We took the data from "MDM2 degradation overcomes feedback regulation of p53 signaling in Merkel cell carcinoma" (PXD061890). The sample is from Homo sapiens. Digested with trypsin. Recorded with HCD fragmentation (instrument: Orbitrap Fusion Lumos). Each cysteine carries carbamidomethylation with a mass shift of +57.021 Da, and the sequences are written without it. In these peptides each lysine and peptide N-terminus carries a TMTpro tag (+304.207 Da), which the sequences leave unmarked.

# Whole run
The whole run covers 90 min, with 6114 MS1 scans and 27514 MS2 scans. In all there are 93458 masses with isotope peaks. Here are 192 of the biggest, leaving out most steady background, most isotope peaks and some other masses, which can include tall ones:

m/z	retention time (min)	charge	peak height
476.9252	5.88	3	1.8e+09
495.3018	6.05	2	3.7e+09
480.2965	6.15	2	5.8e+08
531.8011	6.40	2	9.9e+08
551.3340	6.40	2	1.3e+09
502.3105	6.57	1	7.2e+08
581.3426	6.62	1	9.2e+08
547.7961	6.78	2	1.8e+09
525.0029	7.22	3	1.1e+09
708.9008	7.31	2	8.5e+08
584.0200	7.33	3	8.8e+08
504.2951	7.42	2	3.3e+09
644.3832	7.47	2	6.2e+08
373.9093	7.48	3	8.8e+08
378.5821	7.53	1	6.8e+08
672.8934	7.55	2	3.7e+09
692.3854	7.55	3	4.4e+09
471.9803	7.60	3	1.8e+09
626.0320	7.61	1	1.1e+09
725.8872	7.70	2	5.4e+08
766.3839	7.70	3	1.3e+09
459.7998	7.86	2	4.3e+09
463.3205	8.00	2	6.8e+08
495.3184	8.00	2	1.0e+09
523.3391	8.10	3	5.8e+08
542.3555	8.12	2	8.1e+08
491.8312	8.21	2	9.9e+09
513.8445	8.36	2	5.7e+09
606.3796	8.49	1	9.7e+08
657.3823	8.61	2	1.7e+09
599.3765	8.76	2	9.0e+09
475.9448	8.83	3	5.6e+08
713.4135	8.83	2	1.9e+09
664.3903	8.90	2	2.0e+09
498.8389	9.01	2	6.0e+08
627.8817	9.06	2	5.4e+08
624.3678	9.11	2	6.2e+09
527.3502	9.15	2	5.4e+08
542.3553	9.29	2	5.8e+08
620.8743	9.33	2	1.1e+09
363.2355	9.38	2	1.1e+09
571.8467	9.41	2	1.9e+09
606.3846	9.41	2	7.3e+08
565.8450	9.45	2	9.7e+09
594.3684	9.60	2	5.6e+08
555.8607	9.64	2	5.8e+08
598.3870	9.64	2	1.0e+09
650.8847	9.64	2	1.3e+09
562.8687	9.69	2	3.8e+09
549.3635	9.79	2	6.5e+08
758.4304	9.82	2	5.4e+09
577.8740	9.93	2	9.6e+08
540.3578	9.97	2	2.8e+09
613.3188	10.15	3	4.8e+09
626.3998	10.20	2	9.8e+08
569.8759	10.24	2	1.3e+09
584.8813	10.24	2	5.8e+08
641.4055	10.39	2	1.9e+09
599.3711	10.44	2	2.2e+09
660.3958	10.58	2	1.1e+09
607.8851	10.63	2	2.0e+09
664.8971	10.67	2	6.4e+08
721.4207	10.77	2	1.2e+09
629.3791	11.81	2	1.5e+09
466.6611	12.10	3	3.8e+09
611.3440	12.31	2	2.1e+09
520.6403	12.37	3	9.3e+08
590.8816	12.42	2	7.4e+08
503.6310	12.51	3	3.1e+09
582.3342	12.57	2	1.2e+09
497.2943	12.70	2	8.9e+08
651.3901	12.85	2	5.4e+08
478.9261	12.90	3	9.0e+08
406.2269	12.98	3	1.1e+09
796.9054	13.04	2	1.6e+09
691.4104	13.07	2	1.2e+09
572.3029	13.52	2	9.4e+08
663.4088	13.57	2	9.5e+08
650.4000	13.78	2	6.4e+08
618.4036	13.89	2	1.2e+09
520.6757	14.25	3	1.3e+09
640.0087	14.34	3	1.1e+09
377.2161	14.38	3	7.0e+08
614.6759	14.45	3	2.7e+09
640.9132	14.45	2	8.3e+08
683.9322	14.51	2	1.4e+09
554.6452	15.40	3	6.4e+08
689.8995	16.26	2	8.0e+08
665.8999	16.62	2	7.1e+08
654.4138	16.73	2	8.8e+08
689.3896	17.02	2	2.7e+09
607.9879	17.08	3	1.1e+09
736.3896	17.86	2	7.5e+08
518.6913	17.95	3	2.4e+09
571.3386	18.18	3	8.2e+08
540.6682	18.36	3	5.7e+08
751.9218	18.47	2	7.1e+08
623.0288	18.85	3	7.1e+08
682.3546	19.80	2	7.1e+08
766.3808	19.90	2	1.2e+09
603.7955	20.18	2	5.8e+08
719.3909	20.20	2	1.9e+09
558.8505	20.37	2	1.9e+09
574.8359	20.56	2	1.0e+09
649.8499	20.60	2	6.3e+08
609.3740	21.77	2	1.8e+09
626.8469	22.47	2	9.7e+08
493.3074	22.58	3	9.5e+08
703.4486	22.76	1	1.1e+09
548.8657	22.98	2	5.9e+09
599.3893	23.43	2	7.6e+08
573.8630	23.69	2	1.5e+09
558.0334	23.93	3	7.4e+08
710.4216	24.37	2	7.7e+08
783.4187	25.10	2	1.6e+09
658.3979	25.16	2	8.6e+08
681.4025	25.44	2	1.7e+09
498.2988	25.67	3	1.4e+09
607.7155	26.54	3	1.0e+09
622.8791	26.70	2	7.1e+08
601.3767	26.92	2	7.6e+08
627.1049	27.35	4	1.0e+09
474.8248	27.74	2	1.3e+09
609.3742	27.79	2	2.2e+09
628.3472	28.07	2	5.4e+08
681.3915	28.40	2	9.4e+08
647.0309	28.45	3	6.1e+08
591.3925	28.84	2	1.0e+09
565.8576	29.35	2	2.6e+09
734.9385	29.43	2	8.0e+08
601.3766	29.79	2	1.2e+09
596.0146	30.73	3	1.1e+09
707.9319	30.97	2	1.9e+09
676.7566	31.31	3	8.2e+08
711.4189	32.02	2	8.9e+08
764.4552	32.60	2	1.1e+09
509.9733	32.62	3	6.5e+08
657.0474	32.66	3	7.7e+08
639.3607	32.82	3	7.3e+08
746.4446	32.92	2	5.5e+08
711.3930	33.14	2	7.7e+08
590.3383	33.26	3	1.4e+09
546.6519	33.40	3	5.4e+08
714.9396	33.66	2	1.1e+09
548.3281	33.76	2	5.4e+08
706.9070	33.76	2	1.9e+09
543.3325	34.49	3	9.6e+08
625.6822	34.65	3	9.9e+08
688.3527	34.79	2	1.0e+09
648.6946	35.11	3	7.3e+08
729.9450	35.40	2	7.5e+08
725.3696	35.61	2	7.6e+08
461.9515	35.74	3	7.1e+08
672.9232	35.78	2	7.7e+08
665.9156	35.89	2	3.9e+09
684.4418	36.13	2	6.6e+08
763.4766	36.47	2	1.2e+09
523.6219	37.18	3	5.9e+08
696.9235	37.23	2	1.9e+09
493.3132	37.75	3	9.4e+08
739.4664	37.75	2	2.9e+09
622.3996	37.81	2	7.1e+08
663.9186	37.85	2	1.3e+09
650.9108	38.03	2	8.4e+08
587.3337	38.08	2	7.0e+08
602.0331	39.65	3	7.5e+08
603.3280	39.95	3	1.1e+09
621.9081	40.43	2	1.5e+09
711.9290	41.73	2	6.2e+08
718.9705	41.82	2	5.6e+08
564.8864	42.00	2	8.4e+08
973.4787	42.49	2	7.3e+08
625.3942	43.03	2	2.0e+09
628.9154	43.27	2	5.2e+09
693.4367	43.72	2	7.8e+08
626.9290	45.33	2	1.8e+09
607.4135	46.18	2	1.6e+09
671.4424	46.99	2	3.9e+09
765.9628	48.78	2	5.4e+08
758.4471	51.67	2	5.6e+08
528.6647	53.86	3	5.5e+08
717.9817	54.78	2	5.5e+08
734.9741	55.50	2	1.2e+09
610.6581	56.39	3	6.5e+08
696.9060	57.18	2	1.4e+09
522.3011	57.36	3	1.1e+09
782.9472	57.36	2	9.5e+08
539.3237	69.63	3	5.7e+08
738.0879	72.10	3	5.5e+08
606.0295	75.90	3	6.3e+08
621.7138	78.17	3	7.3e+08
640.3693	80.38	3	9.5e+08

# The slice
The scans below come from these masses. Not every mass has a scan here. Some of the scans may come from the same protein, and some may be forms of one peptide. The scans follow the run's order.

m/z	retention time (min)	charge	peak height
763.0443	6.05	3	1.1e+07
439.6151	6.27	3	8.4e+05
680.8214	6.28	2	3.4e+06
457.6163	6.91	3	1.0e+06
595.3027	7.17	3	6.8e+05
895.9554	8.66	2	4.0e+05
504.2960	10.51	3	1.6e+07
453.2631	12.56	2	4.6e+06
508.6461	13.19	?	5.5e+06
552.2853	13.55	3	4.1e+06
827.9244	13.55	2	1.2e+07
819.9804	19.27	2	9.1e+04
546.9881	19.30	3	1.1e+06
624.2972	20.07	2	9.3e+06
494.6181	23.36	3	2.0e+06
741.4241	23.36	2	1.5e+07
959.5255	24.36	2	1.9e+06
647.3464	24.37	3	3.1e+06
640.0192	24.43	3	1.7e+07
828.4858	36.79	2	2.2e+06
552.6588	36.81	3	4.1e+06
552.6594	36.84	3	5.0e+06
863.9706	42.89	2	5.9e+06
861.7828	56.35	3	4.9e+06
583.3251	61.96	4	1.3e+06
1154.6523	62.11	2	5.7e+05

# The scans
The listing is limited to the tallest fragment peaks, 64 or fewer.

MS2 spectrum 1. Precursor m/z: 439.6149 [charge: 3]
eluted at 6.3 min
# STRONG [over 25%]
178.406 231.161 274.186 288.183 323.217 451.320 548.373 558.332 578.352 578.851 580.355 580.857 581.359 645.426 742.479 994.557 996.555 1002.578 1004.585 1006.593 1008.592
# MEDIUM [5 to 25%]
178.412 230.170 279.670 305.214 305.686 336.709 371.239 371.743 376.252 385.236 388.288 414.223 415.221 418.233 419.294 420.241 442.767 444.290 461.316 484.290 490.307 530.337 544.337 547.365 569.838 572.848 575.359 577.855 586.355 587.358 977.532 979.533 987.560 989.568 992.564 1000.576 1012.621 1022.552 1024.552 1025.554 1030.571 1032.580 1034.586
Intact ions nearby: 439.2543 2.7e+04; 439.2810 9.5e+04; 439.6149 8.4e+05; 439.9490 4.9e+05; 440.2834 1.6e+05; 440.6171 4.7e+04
Plausible peptides: not identified

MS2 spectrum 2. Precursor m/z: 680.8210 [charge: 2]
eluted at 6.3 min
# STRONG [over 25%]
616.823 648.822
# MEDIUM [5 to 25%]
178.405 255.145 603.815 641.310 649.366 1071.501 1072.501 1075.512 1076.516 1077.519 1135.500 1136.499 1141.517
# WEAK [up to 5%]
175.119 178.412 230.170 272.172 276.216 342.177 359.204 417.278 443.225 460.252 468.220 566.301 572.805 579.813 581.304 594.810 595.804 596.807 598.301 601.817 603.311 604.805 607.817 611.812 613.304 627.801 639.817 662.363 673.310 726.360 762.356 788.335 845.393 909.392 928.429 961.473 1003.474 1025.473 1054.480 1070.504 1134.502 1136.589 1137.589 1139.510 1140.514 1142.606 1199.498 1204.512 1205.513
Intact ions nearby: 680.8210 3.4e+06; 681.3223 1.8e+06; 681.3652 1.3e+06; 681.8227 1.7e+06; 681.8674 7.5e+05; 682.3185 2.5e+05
Plausible peptides:
1. M[Oxidation]M[Oxidation]GNMTSPR (85%)
2. something else (15%)
Ion assignments:
175.12,y1
272.17,y2
359.20,y3
460.25,y4
762.36,y7
909.39,y8
255.15,y2-NH3
342.18,y3-NH3
443.23,y4-NH3
845.39,y8-CH4SO
1025.47,b7-CH4SO
648.82,parent-CH4SO 2+

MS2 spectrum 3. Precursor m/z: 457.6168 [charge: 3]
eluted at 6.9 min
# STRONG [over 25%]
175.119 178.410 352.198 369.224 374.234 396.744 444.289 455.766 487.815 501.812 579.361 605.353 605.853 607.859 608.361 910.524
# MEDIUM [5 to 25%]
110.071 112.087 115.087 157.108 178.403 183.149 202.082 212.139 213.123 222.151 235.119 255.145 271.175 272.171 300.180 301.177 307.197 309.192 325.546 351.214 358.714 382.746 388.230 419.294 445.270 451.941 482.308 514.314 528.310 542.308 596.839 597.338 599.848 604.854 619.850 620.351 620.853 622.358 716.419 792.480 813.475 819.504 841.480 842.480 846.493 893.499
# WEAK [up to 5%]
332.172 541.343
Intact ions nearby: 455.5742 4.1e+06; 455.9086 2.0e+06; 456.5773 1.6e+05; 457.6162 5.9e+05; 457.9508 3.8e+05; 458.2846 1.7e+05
Plausible peptides:
1. RPPHPLPPR (99%)
Ion assignments:
175.12,y1
272.17,y2
369.22,y3
482.31,y4
579.36,y5
716.42,y6
358.71,y6 2+
813.48,y7
910.52,y8
455.77,y8 2+
792.48,b4
396.74,b4 2+
445.27,b5 2+
501.81,b6 2+
157.11,y1-H2O
255.15,y2-NH3
351.21,y3-H2O
352.20,y3-NH3
893.50,y8-NH3
541.34,b2-NH3
271.18,b2-NH3 2+
388.23,b4-NH3 2+
451.94,parent-NH3 3+
235.12,int PH
332.17,int PPH
542.31,int PPHPL
110.07,immonium H
112.09,immonium R-NH3

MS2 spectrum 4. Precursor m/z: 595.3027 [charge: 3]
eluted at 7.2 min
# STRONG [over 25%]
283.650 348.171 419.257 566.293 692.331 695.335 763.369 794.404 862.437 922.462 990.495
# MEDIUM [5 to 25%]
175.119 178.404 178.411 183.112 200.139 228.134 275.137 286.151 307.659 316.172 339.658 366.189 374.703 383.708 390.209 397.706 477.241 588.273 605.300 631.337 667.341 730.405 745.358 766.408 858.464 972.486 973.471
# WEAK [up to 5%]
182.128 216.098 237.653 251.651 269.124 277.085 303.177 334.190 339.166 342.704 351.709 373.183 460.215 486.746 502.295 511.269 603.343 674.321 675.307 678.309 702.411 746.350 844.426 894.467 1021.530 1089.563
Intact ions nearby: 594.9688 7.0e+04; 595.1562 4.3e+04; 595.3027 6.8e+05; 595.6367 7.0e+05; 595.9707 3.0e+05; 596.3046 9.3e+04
Plausible peptides:
1. NM[Oxidation]EVQVASQSSQR (99%)
Ion assignments:
175.12,y1
303.18,y2
390.21,y3
477.24,y4
605.30,y5
692.33,y6
763.37,y7
862.44,y8
990.50,y9
1089.56,y10
419.26,b1
566.29,b2
695.34,b3
794.40,b4
922.46,b5
1021.53,b6
286.15,y2-NH3
373.18,y3-NH3
460.22,y4-NH3
588.27,y5-NH3
674.32,y6-H2O
675.31,y6-NH3
745.36,y7-H2O
844.43,y8-H2O
972.49,y9-H2O
973.47,y9-NH3
486.75,y9-H2O 2+
502.30,b2-CH4SO
631.34,b3-CH4SO
678.31,b3-NH3
730.41,b4-CH4SO
858.46,b5-CH4SO
667.34,a3
766.41,a4
894.47,a5
200.14,int VQ-CO
216.10,int SQ
228.13,int VQ
277.09,int M[Oxidation]E

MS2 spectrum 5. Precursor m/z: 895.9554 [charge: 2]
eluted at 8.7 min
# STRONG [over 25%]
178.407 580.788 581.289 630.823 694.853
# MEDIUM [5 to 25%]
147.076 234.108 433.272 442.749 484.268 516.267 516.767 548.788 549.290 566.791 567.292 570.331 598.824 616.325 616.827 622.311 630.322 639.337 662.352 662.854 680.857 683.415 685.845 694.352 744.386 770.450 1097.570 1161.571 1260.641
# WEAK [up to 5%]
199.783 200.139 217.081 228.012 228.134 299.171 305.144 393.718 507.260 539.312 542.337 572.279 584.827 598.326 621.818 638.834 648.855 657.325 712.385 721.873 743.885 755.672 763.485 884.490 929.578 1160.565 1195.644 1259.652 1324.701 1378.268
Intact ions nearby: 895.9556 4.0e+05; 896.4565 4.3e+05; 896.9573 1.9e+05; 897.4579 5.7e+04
Plausible peptides:
1. QHLSNM[Oxidation]EVQVASQ (99%)
Ion assignments:
147.08,y1
234.11,y2
305.14,y3
433.27,b1
570.33,b2
683.42,b3
770.45,b4
884.49,b5
516.27,b6 2+
1160.57,b7
580.79,b7 2+
630.32,b8 2+
694.35,b9 2+
743.89,b10 2+
217.08,y2-NH3
507.26,b6-H2O 2+
572.28,b7-NH3 2+
1195.64,b8-CH4SO
685.85,b9-NH3 2+
542.34,a2
299.17,int QVA
581.29,b7 2+ isotope

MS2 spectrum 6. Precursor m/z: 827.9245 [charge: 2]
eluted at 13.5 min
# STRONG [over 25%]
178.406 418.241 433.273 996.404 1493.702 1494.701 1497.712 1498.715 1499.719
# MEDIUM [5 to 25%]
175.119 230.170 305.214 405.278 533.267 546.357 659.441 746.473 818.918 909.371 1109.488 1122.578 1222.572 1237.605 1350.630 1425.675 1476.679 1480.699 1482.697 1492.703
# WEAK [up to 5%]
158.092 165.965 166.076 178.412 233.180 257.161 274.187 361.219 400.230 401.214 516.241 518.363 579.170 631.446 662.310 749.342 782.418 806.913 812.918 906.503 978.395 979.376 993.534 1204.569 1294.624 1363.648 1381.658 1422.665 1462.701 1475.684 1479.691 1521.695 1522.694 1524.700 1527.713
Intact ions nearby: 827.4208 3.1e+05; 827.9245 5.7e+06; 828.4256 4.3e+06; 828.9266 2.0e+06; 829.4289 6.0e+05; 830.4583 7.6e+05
Plausible peptides:
1. QLISCSEDGSVR (99%)
Ion assignments:
175.12,y1
274.19,y2
361.22,y3
418.24,y4
533.27,y5
662.31,y6
749.34,y7
909.37,y8
996.40,y9
1109.49,y10
1222.57,y11
433.27,b1
546.36,b2
659.44,b3
746.47,b4
906.50,b5
993.53,b6
1122.58,b7
1237.61,b8
1294.62,b9
1381.66,b10
158.09,y1-NH3
257.16,y2-NH3
400.23,y4-H2O
401.21,y4-NH3
516.24,y5-NH3
978.40,y9-H2O
979.38,y9-NH3
1204.57,y11-H2O
1363.65,b10-H2O
405.28,a1
518.36,a2
631.45,a3
818.92,parent-H2O 2+
305.21,tag ion

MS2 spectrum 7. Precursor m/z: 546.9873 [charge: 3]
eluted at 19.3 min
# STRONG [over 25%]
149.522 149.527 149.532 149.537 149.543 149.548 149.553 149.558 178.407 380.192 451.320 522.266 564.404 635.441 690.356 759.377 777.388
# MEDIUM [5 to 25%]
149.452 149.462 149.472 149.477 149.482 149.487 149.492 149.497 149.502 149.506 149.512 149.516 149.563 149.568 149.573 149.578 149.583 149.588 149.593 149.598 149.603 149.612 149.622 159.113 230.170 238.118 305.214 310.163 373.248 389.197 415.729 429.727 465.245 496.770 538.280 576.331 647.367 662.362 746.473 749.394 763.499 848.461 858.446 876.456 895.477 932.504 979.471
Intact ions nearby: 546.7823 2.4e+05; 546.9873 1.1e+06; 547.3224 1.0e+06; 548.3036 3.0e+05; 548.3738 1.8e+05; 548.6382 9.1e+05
Plausible peptides:
1. CGPASVQAIK (99%)
Ion assignments:
451.32,y1
564.40,y2
635.44,y3
763.50,y4
465.25,b1
522.27,b2
690.36,b4
777.39,b5
876.46,b6
746.47,y4-NH3
759.38,b5-H2O
858.45,b6-H2O
662.36,a4
749.39,a5
848.46,a6
305.21,tag ion

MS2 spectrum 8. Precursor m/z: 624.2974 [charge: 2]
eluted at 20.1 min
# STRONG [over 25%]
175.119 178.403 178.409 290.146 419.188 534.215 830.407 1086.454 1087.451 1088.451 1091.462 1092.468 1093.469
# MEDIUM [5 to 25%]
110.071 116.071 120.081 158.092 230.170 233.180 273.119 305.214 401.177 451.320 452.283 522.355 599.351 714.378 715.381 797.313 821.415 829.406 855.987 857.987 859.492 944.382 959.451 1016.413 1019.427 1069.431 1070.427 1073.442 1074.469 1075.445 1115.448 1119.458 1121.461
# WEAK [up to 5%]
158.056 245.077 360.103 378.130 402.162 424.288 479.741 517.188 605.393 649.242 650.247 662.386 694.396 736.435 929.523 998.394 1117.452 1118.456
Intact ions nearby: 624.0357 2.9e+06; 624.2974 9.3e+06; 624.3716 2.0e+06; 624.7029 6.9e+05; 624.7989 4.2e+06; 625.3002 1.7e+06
Plausible peptides:
1. FFDDEDR (99%)
Ion assignments:
175.12,y1
290.15,y2
419.19,y3
534.22,y4
649.24,y5
452.28,b1
599.35,b2
714.38,b3
829.41,b4
158.09,y1-NH3
273.12,y2-NH3
401.18,y3-H2O
402.16,y3-NH3
517.19,y4-NH3
424.29,a1
360.10,int DDE
378.13,int FDD
120.08,immonium F
305.21,tag ion

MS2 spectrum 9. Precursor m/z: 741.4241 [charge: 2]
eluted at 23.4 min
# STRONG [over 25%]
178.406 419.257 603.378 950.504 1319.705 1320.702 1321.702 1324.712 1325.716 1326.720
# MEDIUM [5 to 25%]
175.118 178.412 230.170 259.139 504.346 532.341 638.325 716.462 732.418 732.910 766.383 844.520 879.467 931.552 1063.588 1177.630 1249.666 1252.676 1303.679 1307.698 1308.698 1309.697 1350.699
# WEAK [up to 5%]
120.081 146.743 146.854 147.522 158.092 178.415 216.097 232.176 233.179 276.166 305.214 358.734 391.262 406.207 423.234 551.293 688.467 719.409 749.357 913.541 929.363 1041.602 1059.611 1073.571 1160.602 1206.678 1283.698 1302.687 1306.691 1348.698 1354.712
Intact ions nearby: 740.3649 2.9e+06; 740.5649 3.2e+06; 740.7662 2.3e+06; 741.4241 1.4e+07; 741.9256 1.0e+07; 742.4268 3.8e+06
Plausible peptides:
1. NIAIQSQFTR (99%)
Ion assignments:
175.12,y1
276.17,y2
423.23,y3
551.29,y4
638.33,y5
766.38,y6
879.47,y7
950.50,y8
1063.59,y9
419.26,b1
532.34,b2
603.38,b3
716.46,b4
844.52,b5
931.55,b6
1059.61,b7
1206.68,b8
158.09,y1-NH3
259.14,y2-NH3
406.21,y3-NH3
749.36,y6-NH3
913.54,b6-H2O
1041.60,b7-H2O
391.26,a1
504.35,a2
688.47,a4
732.42,parent-H2O 2+
732.91,parent-NH3 2+
120.08,immonium F
305.21,tag ion

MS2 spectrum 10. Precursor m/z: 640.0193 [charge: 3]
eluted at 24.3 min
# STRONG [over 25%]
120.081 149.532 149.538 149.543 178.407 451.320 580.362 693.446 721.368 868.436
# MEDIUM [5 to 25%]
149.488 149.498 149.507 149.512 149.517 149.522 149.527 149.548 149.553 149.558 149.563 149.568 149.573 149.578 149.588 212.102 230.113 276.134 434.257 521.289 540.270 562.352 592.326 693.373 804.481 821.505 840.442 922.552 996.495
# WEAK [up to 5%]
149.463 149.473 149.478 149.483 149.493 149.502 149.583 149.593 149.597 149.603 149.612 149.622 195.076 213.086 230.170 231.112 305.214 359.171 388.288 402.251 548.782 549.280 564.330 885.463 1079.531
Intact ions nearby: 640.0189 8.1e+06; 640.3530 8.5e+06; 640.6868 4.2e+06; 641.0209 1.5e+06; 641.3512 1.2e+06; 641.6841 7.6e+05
Plausible peptides:
1. ESAEFQTQLEK (99%)
Ion assignments:
451.32,y1
580.36,y2
693.45,y3
821.51,y4
922.55,y5
434.26,b1
521.29,b2
592.33,b3
721.37,b4
868.44,b5
996.50,b6
562.35,y2-H2O
804.48,y4-NH3
402.25,y4-H2O 2+
1079.53,b7-H2O
564.33,a3
693.37,a4
840.44,a5
212.10,int QT-H2O
230.11,int QT
276.13,int FQ
120.08,immonium F
305.21,tag ion

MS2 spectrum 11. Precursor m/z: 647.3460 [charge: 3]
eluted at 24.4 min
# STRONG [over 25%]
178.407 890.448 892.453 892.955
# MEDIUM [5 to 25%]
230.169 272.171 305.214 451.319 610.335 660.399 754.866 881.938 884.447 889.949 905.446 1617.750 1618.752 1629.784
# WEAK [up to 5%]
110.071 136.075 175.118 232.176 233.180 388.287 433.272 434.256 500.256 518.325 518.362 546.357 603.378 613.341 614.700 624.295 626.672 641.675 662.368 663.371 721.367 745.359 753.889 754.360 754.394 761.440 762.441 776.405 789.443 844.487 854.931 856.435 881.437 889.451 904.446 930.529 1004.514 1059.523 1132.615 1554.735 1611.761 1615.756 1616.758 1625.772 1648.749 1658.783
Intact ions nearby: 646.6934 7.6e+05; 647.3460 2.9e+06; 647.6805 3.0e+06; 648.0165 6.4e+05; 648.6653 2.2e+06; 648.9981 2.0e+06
Plausible peptides: not identified

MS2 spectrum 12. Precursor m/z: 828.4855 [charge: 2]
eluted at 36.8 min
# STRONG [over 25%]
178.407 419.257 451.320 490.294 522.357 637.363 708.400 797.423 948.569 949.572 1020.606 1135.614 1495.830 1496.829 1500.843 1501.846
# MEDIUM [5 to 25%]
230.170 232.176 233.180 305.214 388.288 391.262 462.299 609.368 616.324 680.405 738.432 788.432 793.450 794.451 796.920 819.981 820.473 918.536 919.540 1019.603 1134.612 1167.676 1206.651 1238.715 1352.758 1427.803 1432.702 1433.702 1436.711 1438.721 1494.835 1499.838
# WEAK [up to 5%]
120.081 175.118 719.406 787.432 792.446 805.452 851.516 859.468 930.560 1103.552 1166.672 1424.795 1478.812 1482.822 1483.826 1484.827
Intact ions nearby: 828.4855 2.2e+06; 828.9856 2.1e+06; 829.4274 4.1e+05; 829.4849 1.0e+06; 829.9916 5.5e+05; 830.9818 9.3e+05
Plausible peptides:
1. NAFAPLTDAK (99%)
Ion assignments:
451.32,y1
522.36,y2
738.43,y4
851.52,y5
948.57,y6
1166.67,y8
419.26,b1
490.29,b2
637.36,b3
708.40,b4
805.45,b5
918.54,b6
1134.61,b8
930.56,y6-H2O
788.43,b5-NH3
391.26,a1
462.30,a2
609.37,a3
680.41,a4
120.08,immonium F
305.21,tag ion

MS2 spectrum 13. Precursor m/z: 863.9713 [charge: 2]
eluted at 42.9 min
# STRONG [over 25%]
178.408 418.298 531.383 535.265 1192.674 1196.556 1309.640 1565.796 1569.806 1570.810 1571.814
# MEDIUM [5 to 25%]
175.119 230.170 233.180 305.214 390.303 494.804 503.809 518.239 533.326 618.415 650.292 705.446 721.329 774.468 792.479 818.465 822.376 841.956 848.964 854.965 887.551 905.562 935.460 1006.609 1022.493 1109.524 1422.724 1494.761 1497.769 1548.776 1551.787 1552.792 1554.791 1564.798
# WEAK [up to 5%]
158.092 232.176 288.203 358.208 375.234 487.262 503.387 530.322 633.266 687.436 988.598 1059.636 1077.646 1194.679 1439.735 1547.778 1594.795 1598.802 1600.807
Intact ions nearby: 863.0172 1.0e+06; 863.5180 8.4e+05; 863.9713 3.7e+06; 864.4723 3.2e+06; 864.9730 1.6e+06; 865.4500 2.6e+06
Plausible peptides:
1. LLSSSLTADCSLR (99%)
Ion assignments:
175.12,y1
288.20,y2
375.23,y3
535.27,y4
650.29,y5
721.33,y6
822.38,y7
935.46,y8
1022.49,y9
1109.52,y10
1196.56,y11
1309.64,y12
418.30,b1
531.38,b2
618.42,b3
705.45,b4
792.48,b5
905.56,b6
1006.61,b7
1077.65,b8
1192.67,b9
1439.74,b11
158.09,y1-NH3
358.21,y3-NH3
518.24,y4-NH3
633.27,y5-NH3
687.44,b4-H2O
774.47,b5-H2O
887.55,b6-H2O
988.60,b7-H2O
1059.64,b8-H2O
390.30,a1
503.39,a2
854.97,parent-H2O 2+
305.21,tag ion

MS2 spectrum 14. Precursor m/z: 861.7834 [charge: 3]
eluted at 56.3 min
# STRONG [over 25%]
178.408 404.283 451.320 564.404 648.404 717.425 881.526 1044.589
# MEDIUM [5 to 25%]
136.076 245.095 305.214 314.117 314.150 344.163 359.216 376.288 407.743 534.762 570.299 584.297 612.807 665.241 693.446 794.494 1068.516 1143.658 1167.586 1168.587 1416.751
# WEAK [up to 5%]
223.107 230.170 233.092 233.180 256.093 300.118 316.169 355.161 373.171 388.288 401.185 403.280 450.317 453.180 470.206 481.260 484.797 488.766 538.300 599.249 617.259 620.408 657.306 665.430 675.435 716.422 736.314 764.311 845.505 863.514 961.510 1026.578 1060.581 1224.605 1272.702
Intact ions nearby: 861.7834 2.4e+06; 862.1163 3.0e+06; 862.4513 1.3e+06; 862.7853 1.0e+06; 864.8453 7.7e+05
Plausible peptides: unassigned

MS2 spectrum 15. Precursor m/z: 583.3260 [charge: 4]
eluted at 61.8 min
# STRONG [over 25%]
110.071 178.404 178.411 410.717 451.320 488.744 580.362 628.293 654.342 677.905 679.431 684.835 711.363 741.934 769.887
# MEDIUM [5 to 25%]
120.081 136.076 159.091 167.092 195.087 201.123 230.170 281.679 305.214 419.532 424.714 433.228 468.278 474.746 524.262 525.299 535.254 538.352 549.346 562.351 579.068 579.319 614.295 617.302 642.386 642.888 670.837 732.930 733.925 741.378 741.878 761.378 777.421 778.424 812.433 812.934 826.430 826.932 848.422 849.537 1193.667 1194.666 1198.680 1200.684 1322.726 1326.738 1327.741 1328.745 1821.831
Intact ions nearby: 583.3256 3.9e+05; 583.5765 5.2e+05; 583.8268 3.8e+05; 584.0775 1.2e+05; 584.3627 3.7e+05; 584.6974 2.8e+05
Plausible peptides: none found

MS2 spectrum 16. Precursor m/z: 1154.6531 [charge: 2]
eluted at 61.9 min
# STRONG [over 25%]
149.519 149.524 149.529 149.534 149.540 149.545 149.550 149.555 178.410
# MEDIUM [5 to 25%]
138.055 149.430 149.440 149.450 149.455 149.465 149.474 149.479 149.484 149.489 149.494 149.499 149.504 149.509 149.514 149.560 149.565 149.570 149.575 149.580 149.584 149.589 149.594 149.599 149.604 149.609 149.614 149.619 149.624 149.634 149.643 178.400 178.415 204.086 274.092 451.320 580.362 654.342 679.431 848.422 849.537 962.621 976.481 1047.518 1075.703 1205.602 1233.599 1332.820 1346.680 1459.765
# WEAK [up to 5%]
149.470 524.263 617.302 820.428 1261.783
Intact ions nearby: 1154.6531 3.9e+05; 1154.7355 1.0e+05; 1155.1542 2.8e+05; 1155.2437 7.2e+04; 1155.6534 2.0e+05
Plausible peptides:
1. YGEGHQAWIIGIVEK (99%)
Ion assignments:
451.32,y1
580.36,y2
679.43,y3
849.54,y5
962.62,y6
1075.70,y7
1261.78,y8
1332.82,y9
654.34,b3
848.42,b5
976.48,b6
1047.52,b7
524.26,b7 2+
1233.60,b8
617.30,b8 2+
1346.68,b9
1459.77,b10
820.43,a5
1205.60,a8

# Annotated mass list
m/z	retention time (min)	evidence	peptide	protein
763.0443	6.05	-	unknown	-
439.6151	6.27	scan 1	unknown	-
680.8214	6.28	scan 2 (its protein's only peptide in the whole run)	M[Oxidation]M[Oxidation]GNMTSPR	IVNS1ABP (rests on one peptide)
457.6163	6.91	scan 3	RPPHPLPPR	TPR
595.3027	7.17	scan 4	NM[Oxidation]EVQVASQSSQR	TPR
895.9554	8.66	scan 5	QHLSNM[Oxidation]EVQVASQ	TPR
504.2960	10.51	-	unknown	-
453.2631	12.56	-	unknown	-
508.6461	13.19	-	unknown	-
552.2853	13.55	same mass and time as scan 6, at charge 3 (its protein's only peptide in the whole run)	QLISCSEDGSVR	WDR41 (rests on one peptide)
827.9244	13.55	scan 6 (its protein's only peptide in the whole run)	QLISCSEDGSVR	WDR41 (rests on one peptide)
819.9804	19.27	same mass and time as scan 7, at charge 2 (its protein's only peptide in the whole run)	CGPASVQAIK	F13A1 (rests on one peptide)
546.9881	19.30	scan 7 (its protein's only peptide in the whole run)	CGPASVQAIK	F13A1 (rests on one peptide)
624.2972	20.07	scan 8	FFDDEDR	TPR
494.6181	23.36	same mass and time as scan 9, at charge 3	NIAIQSQFTR	TPR
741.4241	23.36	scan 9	NIAIQSQFTR	TPR
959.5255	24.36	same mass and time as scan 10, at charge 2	ESAEFQTQLEK	TPR
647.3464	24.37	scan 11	unknown	-
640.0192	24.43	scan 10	ESAEFQTQLEK	TPR
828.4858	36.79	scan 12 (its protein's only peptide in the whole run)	NAFAPLTDAK	RBFOX1 (rests on one peptide)
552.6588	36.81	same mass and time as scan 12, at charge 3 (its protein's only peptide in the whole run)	NAFAPLTDAK	RBFOX1 (rests on one peptide)
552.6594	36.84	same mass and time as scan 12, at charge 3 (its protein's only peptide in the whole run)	NAFAPLTDAK	RBFOX1 (rests on one peptide)
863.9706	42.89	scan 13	LLSSSLTADCSLR	NAA30
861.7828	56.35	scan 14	unknown	-
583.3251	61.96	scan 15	unknown	-
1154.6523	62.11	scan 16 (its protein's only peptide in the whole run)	YGEGHQAWIIGIVEK	SEPHS1 (rests on one peptide)

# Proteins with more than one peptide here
- Scans 3, 4, 5, 8, 9 and 10: 6 peptides of Nucleoprotein TPR (TPR, P12270). These scans cover residues 106-115, 906-922, 996-1006, 2076-2084 and 2126-2132 of its 2363 residues.